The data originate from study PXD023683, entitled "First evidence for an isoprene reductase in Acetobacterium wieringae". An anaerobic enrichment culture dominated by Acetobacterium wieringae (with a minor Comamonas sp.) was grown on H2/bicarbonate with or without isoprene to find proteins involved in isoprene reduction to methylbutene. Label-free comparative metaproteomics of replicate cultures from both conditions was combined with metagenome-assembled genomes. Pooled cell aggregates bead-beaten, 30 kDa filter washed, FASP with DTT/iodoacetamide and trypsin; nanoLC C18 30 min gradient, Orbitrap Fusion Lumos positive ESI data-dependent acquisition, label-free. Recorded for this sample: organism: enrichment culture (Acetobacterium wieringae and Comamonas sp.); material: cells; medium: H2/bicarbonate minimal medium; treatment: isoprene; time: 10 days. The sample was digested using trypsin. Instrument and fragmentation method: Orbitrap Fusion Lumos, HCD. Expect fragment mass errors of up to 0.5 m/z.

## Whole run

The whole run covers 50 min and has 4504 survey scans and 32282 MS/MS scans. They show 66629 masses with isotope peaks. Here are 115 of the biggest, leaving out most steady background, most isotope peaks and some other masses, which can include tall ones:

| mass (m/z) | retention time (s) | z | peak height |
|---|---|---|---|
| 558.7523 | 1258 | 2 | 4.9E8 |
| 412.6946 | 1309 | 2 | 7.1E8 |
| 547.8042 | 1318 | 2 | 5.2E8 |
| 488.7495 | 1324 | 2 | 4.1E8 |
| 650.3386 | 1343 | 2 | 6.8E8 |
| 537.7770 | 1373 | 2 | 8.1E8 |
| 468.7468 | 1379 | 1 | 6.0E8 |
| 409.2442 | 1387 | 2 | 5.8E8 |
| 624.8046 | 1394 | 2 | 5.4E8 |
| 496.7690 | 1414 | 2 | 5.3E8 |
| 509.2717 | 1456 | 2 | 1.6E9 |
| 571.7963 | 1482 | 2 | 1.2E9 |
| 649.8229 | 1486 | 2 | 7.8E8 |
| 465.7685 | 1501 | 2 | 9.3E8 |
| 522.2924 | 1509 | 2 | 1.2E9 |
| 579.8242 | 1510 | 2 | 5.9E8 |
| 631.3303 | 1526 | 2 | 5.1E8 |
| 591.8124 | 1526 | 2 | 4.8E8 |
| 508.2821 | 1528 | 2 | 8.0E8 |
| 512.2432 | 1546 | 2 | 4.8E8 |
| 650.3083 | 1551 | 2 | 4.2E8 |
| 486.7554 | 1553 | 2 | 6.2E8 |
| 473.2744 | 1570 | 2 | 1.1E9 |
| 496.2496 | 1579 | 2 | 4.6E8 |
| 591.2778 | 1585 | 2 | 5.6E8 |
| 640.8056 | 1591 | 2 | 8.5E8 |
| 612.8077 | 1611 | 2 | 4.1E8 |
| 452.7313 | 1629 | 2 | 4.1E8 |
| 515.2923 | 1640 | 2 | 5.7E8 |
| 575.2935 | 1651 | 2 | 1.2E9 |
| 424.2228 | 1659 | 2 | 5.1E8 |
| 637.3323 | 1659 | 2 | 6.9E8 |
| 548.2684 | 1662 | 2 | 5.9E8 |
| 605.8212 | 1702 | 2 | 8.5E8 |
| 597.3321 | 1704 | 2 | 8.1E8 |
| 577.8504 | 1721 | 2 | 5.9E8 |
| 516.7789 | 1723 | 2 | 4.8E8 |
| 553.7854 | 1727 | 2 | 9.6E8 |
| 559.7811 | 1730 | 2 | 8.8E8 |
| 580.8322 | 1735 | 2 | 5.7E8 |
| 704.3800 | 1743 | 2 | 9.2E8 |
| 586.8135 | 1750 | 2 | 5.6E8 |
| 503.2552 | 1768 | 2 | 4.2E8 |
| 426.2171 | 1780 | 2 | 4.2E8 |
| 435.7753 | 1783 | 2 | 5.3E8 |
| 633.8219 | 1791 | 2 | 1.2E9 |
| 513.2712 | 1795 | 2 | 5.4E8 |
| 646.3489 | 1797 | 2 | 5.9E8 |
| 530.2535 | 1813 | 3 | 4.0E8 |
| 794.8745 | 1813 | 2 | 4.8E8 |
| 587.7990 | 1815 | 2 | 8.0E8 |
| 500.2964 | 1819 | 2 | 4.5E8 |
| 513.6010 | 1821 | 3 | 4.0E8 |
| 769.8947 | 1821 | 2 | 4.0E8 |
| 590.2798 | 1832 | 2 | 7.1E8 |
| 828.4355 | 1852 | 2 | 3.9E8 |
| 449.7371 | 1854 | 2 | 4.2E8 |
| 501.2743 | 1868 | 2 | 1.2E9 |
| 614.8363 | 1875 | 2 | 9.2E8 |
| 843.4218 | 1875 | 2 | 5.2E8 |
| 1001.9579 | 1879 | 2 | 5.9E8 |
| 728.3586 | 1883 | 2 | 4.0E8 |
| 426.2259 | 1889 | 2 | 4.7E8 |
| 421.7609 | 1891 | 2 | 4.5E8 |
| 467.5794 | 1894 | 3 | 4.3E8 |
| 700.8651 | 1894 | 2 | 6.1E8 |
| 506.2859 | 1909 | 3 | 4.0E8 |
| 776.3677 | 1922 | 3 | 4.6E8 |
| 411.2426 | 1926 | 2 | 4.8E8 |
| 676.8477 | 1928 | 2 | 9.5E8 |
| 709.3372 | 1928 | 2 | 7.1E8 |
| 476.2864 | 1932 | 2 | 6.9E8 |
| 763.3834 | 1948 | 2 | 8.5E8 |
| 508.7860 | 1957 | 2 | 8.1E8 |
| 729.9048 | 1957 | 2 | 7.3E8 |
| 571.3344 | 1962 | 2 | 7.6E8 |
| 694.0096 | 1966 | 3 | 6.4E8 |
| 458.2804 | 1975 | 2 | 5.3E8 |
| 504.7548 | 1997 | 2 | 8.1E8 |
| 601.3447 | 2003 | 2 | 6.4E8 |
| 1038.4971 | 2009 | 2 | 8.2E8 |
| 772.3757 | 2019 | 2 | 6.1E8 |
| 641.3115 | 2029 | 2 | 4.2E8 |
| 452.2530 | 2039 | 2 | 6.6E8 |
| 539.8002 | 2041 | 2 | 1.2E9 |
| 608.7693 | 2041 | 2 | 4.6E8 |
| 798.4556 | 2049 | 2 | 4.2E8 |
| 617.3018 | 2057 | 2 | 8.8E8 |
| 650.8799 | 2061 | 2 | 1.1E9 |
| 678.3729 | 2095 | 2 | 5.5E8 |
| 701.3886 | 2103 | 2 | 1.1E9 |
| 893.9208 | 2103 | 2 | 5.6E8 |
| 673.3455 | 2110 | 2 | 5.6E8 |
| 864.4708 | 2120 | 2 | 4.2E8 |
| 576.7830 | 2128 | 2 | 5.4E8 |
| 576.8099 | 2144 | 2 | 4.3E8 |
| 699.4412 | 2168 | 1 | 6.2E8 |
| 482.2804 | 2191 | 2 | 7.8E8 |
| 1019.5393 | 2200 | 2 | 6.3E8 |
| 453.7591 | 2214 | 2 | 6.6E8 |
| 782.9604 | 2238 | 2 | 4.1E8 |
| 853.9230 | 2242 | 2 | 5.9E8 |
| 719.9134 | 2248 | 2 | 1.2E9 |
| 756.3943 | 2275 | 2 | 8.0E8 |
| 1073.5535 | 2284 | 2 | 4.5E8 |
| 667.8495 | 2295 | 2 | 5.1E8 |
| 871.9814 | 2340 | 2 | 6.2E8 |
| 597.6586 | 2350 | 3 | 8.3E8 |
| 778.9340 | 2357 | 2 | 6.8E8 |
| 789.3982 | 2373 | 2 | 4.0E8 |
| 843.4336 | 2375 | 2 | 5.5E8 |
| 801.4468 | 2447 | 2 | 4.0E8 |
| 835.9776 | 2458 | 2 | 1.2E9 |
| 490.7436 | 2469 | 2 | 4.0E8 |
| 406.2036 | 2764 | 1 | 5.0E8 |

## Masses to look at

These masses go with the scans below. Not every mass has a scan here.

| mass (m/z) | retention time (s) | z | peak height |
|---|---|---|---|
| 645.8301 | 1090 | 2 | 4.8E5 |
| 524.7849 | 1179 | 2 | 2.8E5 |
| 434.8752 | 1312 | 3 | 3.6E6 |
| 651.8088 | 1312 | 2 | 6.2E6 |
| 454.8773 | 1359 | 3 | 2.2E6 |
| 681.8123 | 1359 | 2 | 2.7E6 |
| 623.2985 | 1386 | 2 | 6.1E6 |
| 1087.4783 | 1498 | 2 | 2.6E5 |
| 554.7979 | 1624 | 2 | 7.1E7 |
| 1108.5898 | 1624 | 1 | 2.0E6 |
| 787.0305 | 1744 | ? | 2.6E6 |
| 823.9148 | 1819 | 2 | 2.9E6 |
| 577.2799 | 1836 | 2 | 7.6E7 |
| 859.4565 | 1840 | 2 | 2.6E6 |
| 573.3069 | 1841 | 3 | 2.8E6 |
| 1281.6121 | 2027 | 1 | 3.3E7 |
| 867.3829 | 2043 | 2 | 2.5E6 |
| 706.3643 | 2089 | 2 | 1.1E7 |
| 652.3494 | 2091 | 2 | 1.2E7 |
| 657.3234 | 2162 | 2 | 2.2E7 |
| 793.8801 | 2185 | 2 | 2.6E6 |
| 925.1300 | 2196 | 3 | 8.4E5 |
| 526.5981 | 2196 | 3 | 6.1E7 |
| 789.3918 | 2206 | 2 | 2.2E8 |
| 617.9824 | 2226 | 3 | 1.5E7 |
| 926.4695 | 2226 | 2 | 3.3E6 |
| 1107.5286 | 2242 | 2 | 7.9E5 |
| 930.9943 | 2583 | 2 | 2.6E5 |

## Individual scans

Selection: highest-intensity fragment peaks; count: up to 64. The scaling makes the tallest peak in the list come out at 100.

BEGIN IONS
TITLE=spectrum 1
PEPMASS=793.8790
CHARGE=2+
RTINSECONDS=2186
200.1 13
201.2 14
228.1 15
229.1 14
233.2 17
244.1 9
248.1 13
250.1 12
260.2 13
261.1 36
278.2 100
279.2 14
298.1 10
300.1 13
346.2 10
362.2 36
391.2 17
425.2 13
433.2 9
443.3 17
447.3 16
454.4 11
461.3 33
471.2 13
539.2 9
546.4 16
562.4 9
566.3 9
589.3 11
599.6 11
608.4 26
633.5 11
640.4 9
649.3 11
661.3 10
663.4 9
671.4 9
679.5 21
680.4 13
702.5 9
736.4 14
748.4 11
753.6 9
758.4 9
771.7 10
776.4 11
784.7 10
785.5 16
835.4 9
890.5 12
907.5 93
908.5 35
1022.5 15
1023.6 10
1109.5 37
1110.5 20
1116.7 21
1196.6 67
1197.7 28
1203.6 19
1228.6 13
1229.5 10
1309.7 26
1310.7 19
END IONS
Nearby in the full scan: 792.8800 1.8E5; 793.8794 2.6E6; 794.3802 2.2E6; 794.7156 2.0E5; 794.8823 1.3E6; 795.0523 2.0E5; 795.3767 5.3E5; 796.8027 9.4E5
Sequence: YNLSSDPMAFVTNK (99%)
Identified fragments:
244.1 → y2-NH3
250.1 → a2
260.2 → b2-H2O
261.1 → y2 or b2-NH3
278.2 → b2
362.2 → y3
391.2 → b3
443.3 → y4-H2O
454.4 → y8^2
461.3 → y4
608.4 → y5
663.4 → b6-NH3
679.5 → y6
907.5 → y8
1022.5 → y9
1023.6 → y9+i
1109.5 → y10
1110.5 → y10+i
1196.6 → y11
1197.7 → y11+i
1309.7 → y12
1310.7 → y12+i

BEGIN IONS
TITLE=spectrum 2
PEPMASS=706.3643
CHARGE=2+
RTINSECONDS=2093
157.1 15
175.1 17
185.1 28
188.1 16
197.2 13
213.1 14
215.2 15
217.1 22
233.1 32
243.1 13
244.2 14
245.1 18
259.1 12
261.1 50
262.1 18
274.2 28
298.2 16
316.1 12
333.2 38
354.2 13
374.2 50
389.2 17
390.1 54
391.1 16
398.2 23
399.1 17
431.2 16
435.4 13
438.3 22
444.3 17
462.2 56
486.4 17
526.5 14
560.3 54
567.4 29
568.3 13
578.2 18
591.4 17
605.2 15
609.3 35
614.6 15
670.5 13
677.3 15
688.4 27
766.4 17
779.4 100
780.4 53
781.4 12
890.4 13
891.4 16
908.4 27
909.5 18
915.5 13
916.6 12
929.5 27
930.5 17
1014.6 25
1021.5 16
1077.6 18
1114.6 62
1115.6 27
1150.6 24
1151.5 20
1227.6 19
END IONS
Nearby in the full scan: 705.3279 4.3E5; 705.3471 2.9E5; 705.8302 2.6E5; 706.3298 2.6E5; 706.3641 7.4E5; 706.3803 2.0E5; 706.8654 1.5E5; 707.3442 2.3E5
Sequence: ALLGQYDYVDVR (99%)
Identified fragments:
157.1 → a2 or y1-H2O
175.1 → y1
185.1 → b2
274.2 → y2
298.2 → b3
389.2 → y3
614.6 → y10^2
766.4 → y6
929.5 → y7
930.5 → y7+i
1114.6 → y9
1115.6 → y9+i
1227.6 → y10

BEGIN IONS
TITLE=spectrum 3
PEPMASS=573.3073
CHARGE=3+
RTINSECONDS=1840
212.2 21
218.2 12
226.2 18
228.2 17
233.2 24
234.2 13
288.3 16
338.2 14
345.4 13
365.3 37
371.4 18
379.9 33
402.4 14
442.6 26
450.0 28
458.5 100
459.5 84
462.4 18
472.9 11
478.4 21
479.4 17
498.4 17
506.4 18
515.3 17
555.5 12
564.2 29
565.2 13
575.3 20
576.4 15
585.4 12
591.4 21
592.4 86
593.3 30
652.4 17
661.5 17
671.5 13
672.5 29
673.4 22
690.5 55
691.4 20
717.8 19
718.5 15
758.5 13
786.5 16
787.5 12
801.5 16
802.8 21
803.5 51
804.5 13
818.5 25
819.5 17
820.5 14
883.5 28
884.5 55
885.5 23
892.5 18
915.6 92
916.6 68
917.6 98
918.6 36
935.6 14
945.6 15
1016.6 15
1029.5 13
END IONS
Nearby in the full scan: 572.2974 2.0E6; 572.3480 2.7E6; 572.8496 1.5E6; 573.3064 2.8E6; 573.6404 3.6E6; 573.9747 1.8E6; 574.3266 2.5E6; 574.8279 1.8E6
Sequence: INHLNPNPQVEMLAK (99%)
Identified fragments:
218.2 → y2
228.2 → b2
345.4 → b6^2
365.3 → b3
402.4 → b7^2
458.5 → y8^2
462.4 → y4
478.4 → b4
575.3 → b5-NH3
591.4 → y5
592.4 → b5
593.3 → b5+i
661.5 → a6
671.5 → b6-H2O
672.5 → y6-H2O or b6-NH3
690.5 → y6
691.4 → y6+i
786.5 → b14^2 or b7-NH3
801.5 → y7-NH3
818.5 → y7
915.6 → y8
916.6 → y8+i

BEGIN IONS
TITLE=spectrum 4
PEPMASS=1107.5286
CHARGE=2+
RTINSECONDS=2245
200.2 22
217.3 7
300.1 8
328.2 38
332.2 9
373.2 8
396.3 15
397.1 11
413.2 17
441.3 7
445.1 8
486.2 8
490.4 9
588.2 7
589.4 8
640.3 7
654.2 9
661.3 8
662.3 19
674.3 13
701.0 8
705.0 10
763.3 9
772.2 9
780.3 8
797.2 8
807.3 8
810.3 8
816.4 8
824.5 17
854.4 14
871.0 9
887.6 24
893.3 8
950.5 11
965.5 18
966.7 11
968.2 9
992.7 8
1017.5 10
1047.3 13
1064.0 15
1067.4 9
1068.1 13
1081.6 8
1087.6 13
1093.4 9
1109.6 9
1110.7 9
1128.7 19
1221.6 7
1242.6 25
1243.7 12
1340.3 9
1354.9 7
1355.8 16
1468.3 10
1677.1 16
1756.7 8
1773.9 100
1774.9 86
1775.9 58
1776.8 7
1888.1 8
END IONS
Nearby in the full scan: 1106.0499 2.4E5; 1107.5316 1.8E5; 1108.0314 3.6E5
Sequence: AGAQIPFSSINYGMDTSIEGR (99%)
Identified fragments:
200.2 → b3
328.2 → b4
441.3 → b5
887.6 → y16^2
965.5 → y9
1128.7 → y10
1242.6 → y11
1243.7 → y11+i
1355.8 → y12
1773.9 → y16
1774.9 → y16+i

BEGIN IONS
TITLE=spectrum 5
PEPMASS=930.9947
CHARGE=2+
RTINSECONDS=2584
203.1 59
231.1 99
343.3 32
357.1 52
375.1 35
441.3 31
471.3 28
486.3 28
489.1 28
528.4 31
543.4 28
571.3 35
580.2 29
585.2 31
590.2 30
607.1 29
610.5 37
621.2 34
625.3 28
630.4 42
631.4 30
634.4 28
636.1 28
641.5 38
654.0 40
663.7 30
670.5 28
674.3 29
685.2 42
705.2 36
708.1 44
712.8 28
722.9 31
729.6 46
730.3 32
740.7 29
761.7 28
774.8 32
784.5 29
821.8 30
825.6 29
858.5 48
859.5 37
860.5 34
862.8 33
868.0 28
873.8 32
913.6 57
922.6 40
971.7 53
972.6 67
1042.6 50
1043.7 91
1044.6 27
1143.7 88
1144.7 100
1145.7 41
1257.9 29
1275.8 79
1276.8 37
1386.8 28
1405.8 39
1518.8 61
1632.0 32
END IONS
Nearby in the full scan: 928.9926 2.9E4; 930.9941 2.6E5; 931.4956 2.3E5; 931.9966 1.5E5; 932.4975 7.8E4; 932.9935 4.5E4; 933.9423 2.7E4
Sequence: VMLNEMTALEVQELLK (90%)
Identified fragments:
203.1 → a2
231.1 → b2
441.3 → b4-NH3
486.3 → y8^2
630.4 → y5
729.6 → y6
858.5 → y7
971.7 → y8
1042.6 → y9
1143.7 → y10
1386.8 → y12-NH3

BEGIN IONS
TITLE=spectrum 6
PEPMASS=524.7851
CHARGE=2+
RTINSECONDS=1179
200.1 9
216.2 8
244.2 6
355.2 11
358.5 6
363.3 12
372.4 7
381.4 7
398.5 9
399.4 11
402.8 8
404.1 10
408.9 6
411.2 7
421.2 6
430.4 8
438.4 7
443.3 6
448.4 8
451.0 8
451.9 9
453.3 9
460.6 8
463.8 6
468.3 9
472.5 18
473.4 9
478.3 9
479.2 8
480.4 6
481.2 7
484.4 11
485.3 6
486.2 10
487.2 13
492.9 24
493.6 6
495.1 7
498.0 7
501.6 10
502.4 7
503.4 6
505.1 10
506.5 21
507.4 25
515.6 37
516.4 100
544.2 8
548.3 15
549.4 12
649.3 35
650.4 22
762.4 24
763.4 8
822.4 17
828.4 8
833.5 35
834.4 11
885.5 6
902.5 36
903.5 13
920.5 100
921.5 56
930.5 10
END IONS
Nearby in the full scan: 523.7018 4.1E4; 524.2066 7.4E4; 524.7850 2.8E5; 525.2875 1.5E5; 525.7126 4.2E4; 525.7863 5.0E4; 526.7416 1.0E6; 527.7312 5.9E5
Sequence: KSALTGQSEK (99%)
Identified fragments:
216.2 → b2
363.3 → y3
372.4 → a4
451.9 → b9^2 or y9-H2O^2
484.4 → b5-NH3
515.6 → parent-H2O^2
548.3 → y5
649.3 → y6
762.4 → y7
763.4 → y7+i
833.5 → y8
834.4 → y8+i
885.5 → b9-NH3
902.5 → b9
903.5 → b9+i
920.5 → y9
921.5 → y9+i

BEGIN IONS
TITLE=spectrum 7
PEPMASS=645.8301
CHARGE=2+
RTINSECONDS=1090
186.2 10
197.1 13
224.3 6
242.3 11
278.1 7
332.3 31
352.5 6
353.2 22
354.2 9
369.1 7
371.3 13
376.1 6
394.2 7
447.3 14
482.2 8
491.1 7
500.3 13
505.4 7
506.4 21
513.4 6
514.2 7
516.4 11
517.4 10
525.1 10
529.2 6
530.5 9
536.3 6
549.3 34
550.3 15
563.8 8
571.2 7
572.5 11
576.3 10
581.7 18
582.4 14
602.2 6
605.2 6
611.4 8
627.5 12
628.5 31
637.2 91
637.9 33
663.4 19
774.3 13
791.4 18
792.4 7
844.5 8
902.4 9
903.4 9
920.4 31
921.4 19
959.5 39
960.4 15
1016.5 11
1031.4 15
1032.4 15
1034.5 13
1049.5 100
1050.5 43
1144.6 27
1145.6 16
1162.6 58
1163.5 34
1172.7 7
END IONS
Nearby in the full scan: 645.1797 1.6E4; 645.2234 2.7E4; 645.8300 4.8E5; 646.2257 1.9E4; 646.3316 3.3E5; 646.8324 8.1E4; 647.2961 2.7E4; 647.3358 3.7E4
Sequence: KIEEQSEDGKK (99%)
Identified fragments:
224.3 → b2-H2O
242.3 → b2
332.3 → y3
353.2 → b3-H2O
371.3 → b3
447.3 → y4
500.3 → b4
516.4 → y9-H2O^2
576.3 → y5
581.7 → y10^2
611.4 → b5-NH3
628.5 → b5
637.2 → parent-H2O^2
663.4 → y6
791.4 → y7
792.4 → y7+i
844.5 → b7
902.4 → y8-H2O
903.4 → y8-NH3
920.4 → y8
921.4 → y8+i
959.5 → b8
960.4 → b8+i
1016.5 → b9
1049.5 → y9
1050.5 → y9+i
1144.6 → b10
1162.6 → y10
1163.5 → y10+i

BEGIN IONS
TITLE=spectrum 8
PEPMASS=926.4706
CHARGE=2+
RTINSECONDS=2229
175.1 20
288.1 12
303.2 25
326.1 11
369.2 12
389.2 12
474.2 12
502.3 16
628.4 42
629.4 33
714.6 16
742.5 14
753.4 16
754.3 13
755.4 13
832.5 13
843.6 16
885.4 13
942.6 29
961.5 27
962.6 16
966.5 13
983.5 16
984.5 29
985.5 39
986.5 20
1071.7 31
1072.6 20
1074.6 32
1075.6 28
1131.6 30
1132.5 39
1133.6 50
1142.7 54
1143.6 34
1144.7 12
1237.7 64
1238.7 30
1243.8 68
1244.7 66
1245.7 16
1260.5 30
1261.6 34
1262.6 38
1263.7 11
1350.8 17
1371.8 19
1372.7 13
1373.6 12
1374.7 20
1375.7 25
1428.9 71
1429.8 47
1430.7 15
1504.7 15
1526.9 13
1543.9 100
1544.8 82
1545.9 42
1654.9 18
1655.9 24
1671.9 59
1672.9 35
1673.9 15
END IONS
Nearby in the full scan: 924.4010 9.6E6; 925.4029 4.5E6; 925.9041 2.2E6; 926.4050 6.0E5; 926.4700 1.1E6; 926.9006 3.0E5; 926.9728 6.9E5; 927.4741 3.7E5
Sequence: ISDGEIYIEDVLSDKR (90%)
Identified fragments:
175.1 → y1
288.1 → a3
303.2 → y2
474.2 → a5
502.3 → b5
832.5 → y7
961.5 → y8
962.6 → y8+i
1074.6 → y9
1237.7 → y10
1238.7 → y10+i
1350.8 → y11

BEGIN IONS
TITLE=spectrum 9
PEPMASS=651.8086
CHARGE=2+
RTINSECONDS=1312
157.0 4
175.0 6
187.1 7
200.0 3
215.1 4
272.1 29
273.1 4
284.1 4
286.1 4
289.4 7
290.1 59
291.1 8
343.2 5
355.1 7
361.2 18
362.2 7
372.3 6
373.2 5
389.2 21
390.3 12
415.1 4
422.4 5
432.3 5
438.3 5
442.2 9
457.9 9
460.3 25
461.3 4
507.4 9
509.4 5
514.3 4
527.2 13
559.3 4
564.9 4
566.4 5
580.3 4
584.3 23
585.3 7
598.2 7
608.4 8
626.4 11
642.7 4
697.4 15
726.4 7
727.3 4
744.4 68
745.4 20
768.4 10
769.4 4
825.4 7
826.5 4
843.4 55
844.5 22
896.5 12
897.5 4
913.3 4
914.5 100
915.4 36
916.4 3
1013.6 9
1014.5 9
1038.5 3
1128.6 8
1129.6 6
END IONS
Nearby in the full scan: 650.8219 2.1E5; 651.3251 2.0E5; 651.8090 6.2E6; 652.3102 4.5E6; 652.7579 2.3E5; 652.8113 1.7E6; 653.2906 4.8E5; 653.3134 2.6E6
Sequence: SSDVAVC[+57.0215]GHTAAK (99%)
Identified fragments:
157.0 → b2-H2O
175.0 → b2
272.1 → b3-H2O
290.1 → b3
361.2 → a4
372.3 → y4-H2O
389.2 → b4
390.3 → y4
432.3 → a5
442.2 → b5-H2O
457.9 → y9^2
460.3 → b5
461.3 → b5+i
507.4 → y10^2
509.4 → y5-H2O
527.2 → y5
559.3 → b6
564.9 → y11^2
566.4 → y6-H2O
584.3 → y6
585.3 → y6+i
608.4 → y12^2
726.4 → y7-H2O
744.4 → y7
745.4 → y7+i
825.4 → y8-H2O
826.5 → y8-H2O+i
843.4 → y8
844.5 → y8+i
896.5 → y9-H2O
913.3 → b9
914.5 → y9
915.4 → y9+i
1013.6 → y10
1014.5 → b10
1128.6 → y11
1129.6 → y11+i

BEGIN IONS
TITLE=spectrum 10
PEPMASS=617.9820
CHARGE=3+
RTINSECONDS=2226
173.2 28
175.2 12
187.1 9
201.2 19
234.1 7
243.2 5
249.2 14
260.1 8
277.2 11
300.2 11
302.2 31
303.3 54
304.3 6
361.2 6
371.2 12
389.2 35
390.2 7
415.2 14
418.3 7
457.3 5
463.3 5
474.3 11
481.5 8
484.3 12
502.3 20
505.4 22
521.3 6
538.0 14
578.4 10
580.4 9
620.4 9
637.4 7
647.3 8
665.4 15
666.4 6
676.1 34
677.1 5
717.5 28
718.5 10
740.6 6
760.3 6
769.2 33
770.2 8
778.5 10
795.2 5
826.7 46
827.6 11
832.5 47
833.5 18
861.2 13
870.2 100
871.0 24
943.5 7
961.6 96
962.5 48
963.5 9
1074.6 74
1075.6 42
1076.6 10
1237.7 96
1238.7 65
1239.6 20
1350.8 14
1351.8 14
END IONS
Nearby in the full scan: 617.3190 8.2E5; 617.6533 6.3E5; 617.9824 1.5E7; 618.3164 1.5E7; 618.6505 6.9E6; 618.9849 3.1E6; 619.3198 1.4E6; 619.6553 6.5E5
Same neutral mass as scan 8, at another charge and at about the same time. Shared peaks include scan 8's b5, y1, y2, y7, y8, y9, y10 and y11.
Sequence: ISDGEIYIEDVLSDKR (99%)
Identified fragments:
173.2 → a2
175.2 → y1
201.2 → b2
303.3 → y2
418.3 → y3
474.3 → a5
481.5 → y8^2
484.3 → b5-H2O
502.3 → b5
505.4 → y4
538.0 → y9^2
580.4 → y15^3
665.4 → b12-H2O^2
676.1 → y11^2
717.5 → y6
718.5 → y6+i
740.6 → y12^2
769.2 → y13^2
778.5 → b7
826.7 → y14^2
832.5 → y7
833.5 → y7+i
861.2 → y15-H2O^2
870.2 → y15^2
943.5 → y8-H2O
961.6 → y8
962.5 → y8+i
1074.6 → y9
1075.6 → y9+i
1237.7 → y10
1238.7 → y10+i
1350.8 → y11
1351.8 → y11+i

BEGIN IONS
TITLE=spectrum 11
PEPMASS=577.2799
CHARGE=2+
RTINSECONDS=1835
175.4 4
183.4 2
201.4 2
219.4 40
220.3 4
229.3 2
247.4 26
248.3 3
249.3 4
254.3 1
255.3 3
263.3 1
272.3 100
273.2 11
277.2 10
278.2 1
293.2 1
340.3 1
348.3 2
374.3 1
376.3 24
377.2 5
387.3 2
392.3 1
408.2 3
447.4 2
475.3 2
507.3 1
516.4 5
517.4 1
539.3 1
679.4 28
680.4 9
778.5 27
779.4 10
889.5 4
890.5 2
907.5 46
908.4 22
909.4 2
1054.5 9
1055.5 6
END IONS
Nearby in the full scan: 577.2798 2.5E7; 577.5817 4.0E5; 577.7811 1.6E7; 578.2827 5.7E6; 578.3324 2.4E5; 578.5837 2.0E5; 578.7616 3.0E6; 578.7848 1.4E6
Sequence: VFEVYEDPR (99%)
Identified fragments:
175.4 → y1
219.4 → a2
247.4 → b2
255.3 → y2-NH3
272.3 → y2
348.3 → a3
376.3 → b3
377.2 → b3+i
387.3 → y3
475.3 → b4
516.4 → y4
517.4 → y4+i
679.4 → y5
680.4 → y5+i
778.5 → y6
779.4 → y6+i
889.5 → y7-H2O
907.5 → y7
908.4 → y7+i
1054.5 → y8
1055.5 → y8+i

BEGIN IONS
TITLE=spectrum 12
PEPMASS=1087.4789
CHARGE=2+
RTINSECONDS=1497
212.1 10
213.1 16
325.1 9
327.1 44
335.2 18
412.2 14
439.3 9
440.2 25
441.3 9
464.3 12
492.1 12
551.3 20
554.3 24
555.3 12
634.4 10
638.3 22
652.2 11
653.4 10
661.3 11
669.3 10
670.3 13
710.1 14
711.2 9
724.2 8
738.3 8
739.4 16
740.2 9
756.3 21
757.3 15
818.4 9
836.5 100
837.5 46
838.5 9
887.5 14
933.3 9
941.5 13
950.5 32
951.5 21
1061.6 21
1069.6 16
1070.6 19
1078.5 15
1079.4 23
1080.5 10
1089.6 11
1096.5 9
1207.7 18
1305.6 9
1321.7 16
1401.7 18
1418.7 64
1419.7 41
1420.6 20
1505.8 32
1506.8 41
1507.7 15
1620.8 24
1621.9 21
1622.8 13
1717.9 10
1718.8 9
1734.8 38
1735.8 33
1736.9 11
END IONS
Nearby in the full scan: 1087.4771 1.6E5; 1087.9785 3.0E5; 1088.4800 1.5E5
Sequence: DPNLNDSPNEQNPTSSESTK (99%)
Identified fragments:
213.1 → b2
327.1 → b3
335.2 → y3
412.2 → a4
440.2 → b4
441.3 → b4+i
464.3 → y4
551.3 → y5
554.3 → b5
555.3 → b5+i
638.3 → y6
652.2 → b6-NH3
661.3 → y12^2
669.3 → b6
710.1 → y13^2
738.3 → b7-H2O
739.4 → y7
740.2 → y7+i
756.3 → b7
818.4 → y8-H2O
836.5 → y8
837.5 → y8+i
950.5 → y9
951.5 → y9+i
1096.5 → b10
1207.7 → y11
1321.7 → y12
1401.7 → y13-NH3
1418.7 → y13
1419.7 → y13+i
1505.8 → y14
1620.8 → y15
1621.9 → y15+i
1734.8 → y16
1735.8 → y16+i

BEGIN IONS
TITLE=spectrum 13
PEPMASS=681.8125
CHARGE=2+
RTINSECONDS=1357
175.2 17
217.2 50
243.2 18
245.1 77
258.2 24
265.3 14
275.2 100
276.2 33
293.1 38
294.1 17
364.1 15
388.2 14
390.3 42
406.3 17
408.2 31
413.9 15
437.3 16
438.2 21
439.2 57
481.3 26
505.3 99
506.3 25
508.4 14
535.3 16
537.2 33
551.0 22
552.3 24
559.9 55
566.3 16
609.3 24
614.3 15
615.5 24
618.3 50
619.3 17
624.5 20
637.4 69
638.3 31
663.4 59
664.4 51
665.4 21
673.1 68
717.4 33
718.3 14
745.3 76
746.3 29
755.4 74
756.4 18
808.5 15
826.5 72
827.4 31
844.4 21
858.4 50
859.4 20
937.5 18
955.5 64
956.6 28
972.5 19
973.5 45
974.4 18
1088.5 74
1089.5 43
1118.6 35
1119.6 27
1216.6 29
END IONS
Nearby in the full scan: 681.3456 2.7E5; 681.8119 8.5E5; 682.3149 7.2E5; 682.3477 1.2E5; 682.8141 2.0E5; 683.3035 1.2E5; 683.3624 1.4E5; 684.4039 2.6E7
Sequence: DEYEAHIN[+0.9840]DKK (98%)
Identified fragments:
217.2 → a2
245.1 → b2
258.2 → y2-NH3
275.2 → y2
390.3 → y3
408.2 → b3
413.9 → y7^2
505.3 → y4
506.3 → y4+i
537.2 → b4
559.9 → y9^2
618.3 → y5
619.3 → y5+i
624.5 → y10^2
673.1 → parent-H2O^2
745.3 → b6
746.3 → b6+i
755.4 → y6
756.4 → y6+i
808.5 → y7-H2O
826.5 → y7
827.4 → y7+i
858.4 → b7
859.4 → b7+i
937.5 → y8-H2O
955.5 → y8
956.6 → y8+i
973.5 → b8
974.4 → b8+i
1088.5 → b9
1089.5 → b9+i
1118.6 → y9
1119.6 → y9+i
1216.6 → b10

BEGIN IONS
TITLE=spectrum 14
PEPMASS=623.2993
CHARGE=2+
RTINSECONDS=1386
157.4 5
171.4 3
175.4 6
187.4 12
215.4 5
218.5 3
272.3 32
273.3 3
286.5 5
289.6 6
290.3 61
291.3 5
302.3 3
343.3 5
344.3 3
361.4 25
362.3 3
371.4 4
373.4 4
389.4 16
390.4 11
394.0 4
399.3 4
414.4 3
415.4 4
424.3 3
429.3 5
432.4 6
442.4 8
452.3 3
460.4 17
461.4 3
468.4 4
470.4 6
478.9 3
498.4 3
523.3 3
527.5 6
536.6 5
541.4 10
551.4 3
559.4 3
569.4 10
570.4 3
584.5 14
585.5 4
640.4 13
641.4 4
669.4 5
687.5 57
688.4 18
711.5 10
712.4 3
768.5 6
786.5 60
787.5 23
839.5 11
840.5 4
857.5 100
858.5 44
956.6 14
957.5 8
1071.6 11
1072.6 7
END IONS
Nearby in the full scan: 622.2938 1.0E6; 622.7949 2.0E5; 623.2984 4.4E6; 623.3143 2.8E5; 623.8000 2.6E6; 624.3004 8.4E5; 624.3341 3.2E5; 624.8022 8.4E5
Against scan 9, this peptide measures about 57.02 Da lighter. Recurring here: scan 9's b3, b4, b5, b6, y4, y5 and y6. Shifted by that mass, divided by the ion's charge: scan 9's y7 to 687.5, y8 to 786.5, y9 to 857.5, y10 to 956.6, y10^2 to 478.9.
Sequence: SSDVAVCGHTAAK (99%)
Identified fragments:
272.3 → y3-NH3 or b3-H2O
290.3 → b3
361.4 → a4
371.4 → b4-H2O
373.4 → y4-NH3
389.4 → b4
390.4 → y4
394.0 → y8^2
432.4 → a5
442.4 → b5-H2O
460.4 → b5
461.4 → b5+i
478.9 → y10^2
527.5 → y5
536.6 → y11^2
541.4 → b6-H2O
559.4 → b6
584.5 → y6
585.5 → y6+i
669.4 → y7-H2O
687.5 → y7
688.4 → y7+i
768.5 → y8-H2O
786.5 → y8
787.5 → y8+i
839.5 → y9-H2O
857.5 → y9
858.5 → y9+i
956.6 → y10
1071.6 → y11 or a12

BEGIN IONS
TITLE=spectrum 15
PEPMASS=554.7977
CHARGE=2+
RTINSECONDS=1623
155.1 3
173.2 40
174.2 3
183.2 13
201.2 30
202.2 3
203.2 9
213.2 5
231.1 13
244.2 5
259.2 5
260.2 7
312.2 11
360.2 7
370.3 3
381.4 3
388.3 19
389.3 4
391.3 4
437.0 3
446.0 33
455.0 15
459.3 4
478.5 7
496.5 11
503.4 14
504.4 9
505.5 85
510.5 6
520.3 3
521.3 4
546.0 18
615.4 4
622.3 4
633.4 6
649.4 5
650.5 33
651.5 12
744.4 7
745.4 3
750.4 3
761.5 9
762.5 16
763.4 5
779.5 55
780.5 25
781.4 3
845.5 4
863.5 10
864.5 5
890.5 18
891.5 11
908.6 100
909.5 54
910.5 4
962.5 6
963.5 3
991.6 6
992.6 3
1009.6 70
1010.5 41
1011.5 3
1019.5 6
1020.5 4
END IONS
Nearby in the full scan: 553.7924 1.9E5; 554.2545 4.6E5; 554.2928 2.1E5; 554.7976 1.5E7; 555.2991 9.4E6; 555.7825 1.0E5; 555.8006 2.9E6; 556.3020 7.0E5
Sequence: VTEEFDKLK (99%)
Identified fragments:
173.2 → a2
183.2 → b2-H2O
201.2 → b2
260.2 → y2
312.2 → b3-H2O
370.3 → y3-H2O
388.3 → y3
389.3 → y3+i
446.0 → y7-H2O^2
455.0 → y7^2
459.3 → b4
496.5 → y8-H2O^2
503.4 → y4
505.5 → y8^2
546.0 → parent-H2O^2
633.4 → y5-NH3
650.5 → y5
651.5 → y5+i
761.5 → y6-H2O
762.5 → y6-NH3
763.4 → y6-NH3+i
779.5 → y6
780.5 → y6+i
890.5 → y7-H2O
908.6 → y7
909.5 → y7+i
962.5 → b8
963.5 → b8+i
991.6 → y8-H2O
1009.6 → y8
1010.5 → y8+i

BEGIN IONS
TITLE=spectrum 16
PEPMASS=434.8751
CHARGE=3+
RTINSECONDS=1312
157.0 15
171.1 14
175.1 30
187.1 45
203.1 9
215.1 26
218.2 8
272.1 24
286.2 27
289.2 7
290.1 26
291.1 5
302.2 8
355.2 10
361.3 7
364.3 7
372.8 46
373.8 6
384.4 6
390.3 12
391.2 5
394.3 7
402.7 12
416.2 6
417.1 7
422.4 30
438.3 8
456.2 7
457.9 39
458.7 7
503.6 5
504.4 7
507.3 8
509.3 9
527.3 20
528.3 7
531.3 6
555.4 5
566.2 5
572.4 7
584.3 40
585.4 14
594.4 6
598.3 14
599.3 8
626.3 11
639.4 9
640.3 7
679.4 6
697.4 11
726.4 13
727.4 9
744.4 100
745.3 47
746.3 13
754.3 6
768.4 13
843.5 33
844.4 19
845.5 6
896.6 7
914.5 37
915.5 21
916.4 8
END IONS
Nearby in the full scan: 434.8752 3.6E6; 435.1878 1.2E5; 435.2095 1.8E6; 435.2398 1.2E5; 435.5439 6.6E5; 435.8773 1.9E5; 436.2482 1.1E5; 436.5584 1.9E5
Same neutral mass as scan 9, at another charge and at about the same time. Shared peaks include scan 9's y4, y5, y6, y7, y8, y9, y9^2 and y10^2.
Sequence: SSDVAVC[+57.0215]GHTAAK (99%)
Identified fragments:
157.0 → b2-H2O
175.1 → b2
218.2 → y2
272.1 → b3-H2O or y3-NH3
289.2 → y3
290.1 → b3
372.8 → y7^2
390.3 → y4
422.4 → y8^2
457.9 → y9^2
507.3 → y10^2
509.3 → y5-H2O
527.3 → y5
528.3 → y5+i
584.3 → y6
585.4 → y6+i
726.4 → y7-H2O
744.4 → y7
745.3 → y7+i
843.5 → y8
844.4 → y8+i
914.5 → y9
915.5 → y9+i

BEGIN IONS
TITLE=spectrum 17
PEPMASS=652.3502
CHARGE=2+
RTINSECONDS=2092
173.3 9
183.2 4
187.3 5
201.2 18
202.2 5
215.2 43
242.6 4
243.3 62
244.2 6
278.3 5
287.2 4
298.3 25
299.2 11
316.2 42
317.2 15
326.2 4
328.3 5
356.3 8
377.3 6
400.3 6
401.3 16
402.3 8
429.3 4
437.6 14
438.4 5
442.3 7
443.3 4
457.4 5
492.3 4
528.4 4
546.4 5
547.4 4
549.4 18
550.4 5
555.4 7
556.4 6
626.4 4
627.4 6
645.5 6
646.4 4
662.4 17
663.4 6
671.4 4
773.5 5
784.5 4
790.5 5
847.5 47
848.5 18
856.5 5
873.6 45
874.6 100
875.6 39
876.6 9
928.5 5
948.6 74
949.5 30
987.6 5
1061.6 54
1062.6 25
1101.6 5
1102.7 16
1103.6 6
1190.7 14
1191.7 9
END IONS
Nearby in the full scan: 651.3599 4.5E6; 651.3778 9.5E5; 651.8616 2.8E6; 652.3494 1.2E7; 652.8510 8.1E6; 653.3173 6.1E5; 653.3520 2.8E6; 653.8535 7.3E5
Sequence: IEITGQLGDVMK (99%)
Identified fragments:
215.2 → a2
243.3 → b2
278.3 → y2
328.3 → a3
356.3 → b3
377.3 → y3
429.3 → a4
457.4 → b4
492.3 → y4
549.4 → y5
550.4 → y5+i
645.5 → y6-NH3
662.4 → y6
663.4 → y6+i
773.5 → y7-NH3
784.5 → a8
790.5 → y7
847.5 → y8
848.5 → y8+i
948.6 → y9
949.5 → y9+i
1061.6 → y10
1062.6 → y10+i
1190.7 → y11
1191.7 → y11+i

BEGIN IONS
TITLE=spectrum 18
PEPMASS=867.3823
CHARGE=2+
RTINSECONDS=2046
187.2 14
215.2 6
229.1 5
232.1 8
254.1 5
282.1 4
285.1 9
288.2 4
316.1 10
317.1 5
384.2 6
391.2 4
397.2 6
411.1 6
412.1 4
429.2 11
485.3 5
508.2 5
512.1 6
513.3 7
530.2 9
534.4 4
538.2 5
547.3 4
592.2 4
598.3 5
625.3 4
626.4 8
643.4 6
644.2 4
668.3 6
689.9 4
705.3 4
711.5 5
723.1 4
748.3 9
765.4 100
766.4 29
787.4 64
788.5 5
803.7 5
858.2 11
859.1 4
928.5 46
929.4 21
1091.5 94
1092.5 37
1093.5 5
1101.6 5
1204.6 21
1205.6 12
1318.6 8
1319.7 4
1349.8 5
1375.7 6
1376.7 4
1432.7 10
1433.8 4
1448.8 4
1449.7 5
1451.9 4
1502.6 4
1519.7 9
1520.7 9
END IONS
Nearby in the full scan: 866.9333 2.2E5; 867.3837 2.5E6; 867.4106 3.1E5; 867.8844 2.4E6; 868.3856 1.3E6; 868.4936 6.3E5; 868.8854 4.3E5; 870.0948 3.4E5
Sequence: DVSGGNIYYPC[+57.0215]FEGR (99%)
Identified fragments:
187.2 → a2
232.1 → y2
285.1 → b3-NH3
508.2 → y4
512.1 → b6-H2O
513.3 → b6-NH3
530.2 → b6
625.3 → b7-H2O
626.4 → b7-NH3
643.4 → b7
668.3 → y5
748.3 → y6-NH3
765.4 → y6
766.4 → y6+i
858.2 → parent-H2O^2
928.5 → y7
929.4 → y7+i
1091.5 → y8
1092.5 → y8+i
1204.6 → y9
1205.6 → y9+i
1318.6 → y10
1319.7 → y10+i
1375.7 → y11
1376.7 → y11+i
1432.7 → y12
1433.8 → y12+i
1519.7 → y13
1520.7 → y13+i

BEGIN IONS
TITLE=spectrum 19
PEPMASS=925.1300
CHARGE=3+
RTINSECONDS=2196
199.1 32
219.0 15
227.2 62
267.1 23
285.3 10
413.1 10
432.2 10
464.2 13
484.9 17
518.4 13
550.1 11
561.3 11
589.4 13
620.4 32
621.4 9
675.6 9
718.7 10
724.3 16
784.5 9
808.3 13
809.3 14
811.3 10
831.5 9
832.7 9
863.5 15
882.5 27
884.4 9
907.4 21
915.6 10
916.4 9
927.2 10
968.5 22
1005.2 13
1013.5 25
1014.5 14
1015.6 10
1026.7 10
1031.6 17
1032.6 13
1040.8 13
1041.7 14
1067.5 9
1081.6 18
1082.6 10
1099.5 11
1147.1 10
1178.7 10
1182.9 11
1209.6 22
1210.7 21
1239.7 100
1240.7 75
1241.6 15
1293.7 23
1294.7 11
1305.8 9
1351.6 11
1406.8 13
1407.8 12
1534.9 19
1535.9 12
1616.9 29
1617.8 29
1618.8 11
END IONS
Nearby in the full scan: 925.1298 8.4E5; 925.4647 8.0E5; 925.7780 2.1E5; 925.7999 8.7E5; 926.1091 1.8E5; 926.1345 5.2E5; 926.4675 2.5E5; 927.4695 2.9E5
Sequence: ILVPSPHVATYDLQPEMSAYEVADK (90%)
Identified fragments:
199.1 → a2
227.2 → b2
432.2 → y4
561.3 → y5
589.4 → b6-H2O
620.4 → y11^2
724.3 → y6
784.5 → y21^3
882.5 → y8
1013.5 → y9
1014.5 → y9+i
1178.7 → b11
1239.7 → y11
1240.7 → y11+i
1293.7 → b12
1294.7 → b12+i
1406.8 → b13
1407.8 → b13+i
1534.9 → b14
1535.9 → b14+i

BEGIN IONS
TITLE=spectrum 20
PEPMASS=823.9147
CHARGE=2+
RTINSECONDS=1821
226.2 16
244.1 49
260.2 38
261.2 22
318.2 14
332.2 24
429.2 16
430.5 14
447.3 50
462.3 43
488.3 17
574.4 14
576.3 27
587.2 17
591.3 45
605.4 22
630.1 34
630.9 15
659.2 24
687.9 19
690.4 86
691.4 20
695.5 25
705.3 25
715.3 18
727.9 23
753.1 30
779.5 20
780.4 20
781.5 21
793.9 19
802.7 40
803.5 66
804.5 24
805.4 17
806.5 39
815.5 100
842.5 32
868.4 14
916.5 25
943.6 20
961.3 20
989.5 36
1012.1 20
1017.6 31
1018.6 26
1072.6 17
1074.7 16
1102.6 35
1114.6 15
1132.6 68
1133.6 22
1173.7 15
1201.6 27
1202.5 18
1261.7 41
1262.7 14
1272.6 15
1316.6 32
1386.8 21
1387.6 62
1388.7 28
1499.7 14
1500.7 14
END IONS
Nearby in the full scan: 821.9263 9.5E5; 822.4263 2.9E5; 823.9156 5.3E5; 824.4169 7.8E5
Sequence: [+43.0058]-VDKEDTIIVEGSGNK (90%)
Identified fragments:
244.1 → y2-NH3
261.2 → y2
318.2 → y3
462.3 → y5
574.4 → y6-NH3
591.3 → y6
690.4 → y7
691.4 → y7+i
695.5 → y13^2
753.1 → y14^2
803.5 → y8
804.5 → y8+i
916.5 → y9
1017.6 → y10
1132.6 → y11
1133.6 → y11+i
1261.7 → y12
1262.7 → y12+i
1386.8 → b13

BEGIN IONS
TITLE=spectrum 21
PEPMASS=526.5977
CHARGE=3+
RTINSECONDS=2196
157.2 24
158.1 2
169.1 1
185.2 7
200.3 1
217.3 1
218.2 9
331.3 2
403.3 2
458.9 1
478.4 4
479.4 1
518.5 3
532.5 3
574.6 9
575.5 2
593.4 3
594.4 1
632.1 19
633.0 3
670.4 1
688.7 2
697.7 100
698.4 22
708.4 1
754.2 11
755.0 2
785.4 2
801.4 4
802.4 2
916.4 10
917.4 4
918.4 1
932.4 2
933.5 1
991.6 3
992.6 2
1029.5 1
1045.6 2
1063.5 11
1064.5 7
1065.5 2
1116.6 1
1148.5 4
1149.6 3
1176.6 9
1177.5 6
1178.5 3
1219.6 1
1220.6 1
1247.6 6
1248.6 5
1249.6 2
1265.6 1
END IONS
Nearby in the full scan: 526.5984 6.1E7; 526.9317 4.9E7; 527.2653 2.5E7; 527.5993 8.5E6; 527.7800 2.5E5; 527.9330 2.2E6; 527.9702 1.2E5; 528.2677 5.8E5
Sequence: ALMDRPWDDFIAK (99%)
Identified fragments:
157.2 → a2
185.2 → b2
218.2 → y2
403.3 → a4
478.4 → y4
479.4 → y4+i
574.6 → y9^2
593.4 → y5
594.4 → y5+i
632.1 → y10^2
697.7 → y11^2
708.4 → y6
754.2 → y12^2
991.6 → y8
992.6 → y8+i
1247.6 → b10
1248.6 → b10+i

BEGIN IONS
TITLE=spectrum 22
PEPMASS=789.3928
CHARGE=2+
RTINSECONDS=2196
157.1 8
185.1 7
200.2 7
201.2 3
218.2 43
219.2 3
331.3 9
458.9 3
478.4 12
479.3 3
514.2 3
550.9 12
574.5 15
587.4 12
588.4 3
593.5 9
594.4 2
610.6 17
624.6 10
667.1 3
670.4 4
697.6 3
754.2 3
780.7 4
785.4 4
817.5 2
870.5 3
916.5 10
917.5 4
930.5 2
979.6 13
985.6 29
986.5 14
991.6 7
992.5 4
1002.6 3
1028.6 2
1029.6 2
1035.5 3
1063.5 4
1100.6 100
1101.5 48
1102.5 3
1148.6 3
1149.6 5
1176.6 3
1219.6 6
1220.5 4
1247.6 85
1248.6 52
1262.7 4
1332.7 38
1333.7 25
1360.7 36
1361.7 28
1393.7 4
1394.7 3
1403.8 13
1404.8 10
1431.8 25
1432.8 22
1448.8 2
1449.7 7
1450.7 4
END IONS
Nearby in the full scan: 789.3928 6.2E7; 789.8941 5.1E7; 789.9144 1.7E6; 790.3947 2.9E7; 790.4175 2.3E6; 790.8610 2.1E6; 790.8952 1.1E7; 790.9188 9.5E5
The same neutral mass as scan 21, at another charge and at about the same time. Shared peaks include that scan's b10, y2, y4, y5, y8, y9^2, y11^2 and y12^2.
Sequence: ALMDRPWDDFIAK (99%)
Identified fragments:
157.1 → a2
185.1 → b2
200.2 → y2-H2O
218.2 → y2
331.3 → y3
478.4 → y4
479.3 → y4+i
550.9 → b9^2
574.5 → y9^2
587.4 → b5
588.4 → b5+i
593.5 → y5
594.4 → y5+i
624.6 → b10^2
697.6 → y11^2
754.2 → y12^2
870.5 → b7
985.6 → b8
986.5 → b8+i
991.6 → y8
992.5 → y8+i
1100.6 → b9
1101.5 → b9+i
1219.6 → a10
1247.6 → b10
1248.6 → b10+i
1262.7 → y10
1332.7 → a11
1360.7 → b11
1361.7 → b11+i
1393.7 → y11
1394.7 → y11+i
1403.8 → a12
1431.8 → b12
1432.8 → b12+i

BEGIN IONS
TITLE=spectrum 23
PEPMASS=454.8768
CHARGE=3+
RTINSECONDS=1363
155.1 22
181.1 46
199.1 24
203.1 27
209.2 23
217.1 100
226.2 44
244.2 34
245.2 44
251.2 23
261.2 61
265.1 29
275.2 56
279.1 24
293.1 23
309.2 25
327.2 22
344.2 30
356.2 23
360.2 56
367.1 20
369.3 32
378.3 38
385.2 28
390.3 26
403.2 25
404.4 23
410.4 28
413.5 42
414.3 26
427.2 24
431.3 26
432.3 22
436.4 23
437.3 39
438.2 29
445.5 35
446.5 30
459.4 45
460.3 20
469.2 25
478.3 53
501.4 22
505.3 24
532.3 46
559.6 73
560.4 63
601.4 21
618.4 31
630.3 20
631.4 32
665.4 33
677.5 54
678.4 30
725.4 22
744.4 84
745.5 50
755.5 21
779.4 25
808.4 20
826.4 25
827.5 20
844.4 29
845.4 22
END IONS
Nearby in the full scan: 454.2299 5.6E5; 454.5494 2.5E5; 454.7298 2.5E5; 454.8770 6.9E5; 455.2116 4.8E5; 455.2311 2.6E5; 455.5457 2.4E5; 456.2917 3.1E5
The same neutral mass as scan 13, at another charge and at about the same time. Shared peaks include that scan's b2, y2, y3, y4, y5, y6, y7 and y9^2.
Sequence: DEYEAHIN[+0.9840]DKK (98%)
Identified fragments:
217.1 → a2
245.2 → b2
275.2 → y2
378.3 → y6^2
390.3 → y3
478.3 → y8^2
505.3 → y4
559.6 → y9^2
618.4 → y5
755.5 → y6
826.4 → y7

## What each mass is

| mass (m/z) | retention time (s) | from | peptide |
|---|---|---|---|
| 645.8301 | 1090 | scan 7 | KIEEQSEDGKK |
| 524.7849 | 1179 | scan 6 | KSALTGQSEK |
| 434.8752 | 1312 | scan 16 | SSDVAVC[+57.0215]GHTAAK |
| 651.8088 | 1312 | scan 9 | SSDVAVC[+57.0215]GHTAAK |
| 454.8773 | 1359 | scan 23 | DEYEAHIN[+0.9840]DKK |
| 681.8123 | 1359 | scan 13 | DEYEAHIN[+0.9840]DKK |
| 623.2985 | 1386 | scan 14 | SSDVAVCGHTAAK |
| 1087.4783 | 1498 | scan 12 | DPNLNDSPNEQNPTSSESTK |
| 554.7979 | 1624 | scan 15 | VTEEFDKLK |
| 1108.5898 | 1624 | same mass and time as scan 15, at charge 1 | VTEEFDKLK |
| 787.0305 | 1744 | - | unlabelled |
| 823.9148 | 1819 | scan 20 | [+43.0058]-VDKEDTIIVEGSGNK |
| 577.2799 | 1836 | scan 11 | VFEVYEDPR |
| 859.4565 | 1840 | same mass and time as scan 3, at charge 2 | INHLNPNPQVEMLAK |
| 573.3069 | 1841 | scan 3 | INHLNPNPQVEMLAK |
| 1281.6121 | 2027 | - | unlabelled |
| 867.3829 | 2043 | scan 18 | DVSGGNIYYPC[+57.0215]FEGR |
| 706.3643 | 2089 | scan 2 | ALLGQYDYVDVR |
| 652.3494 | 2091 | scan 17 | IEITGQLGDVMK |
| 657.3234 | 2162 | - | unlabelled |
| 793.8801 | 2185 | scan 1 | YNLSSDPMAFVTNK |
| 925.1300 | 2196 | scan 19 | ILVPSPHVATYDLQPEMSAYEVADK |
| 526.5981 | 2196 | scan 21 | ALMDRPWDDFIAK |
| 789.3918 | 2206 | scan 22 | ALMDRPWDDFIAK |
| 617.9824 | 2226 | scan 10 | ISDGEIYIEDVLSDKR |
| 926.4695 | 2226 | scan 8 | ISDGEIYIEDVLSDKR |
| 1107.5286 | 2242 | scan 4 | AGAQIPFSSINYGMDTSIEGR |
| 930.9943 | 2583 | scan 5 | VMLNEMTALEVQELLK |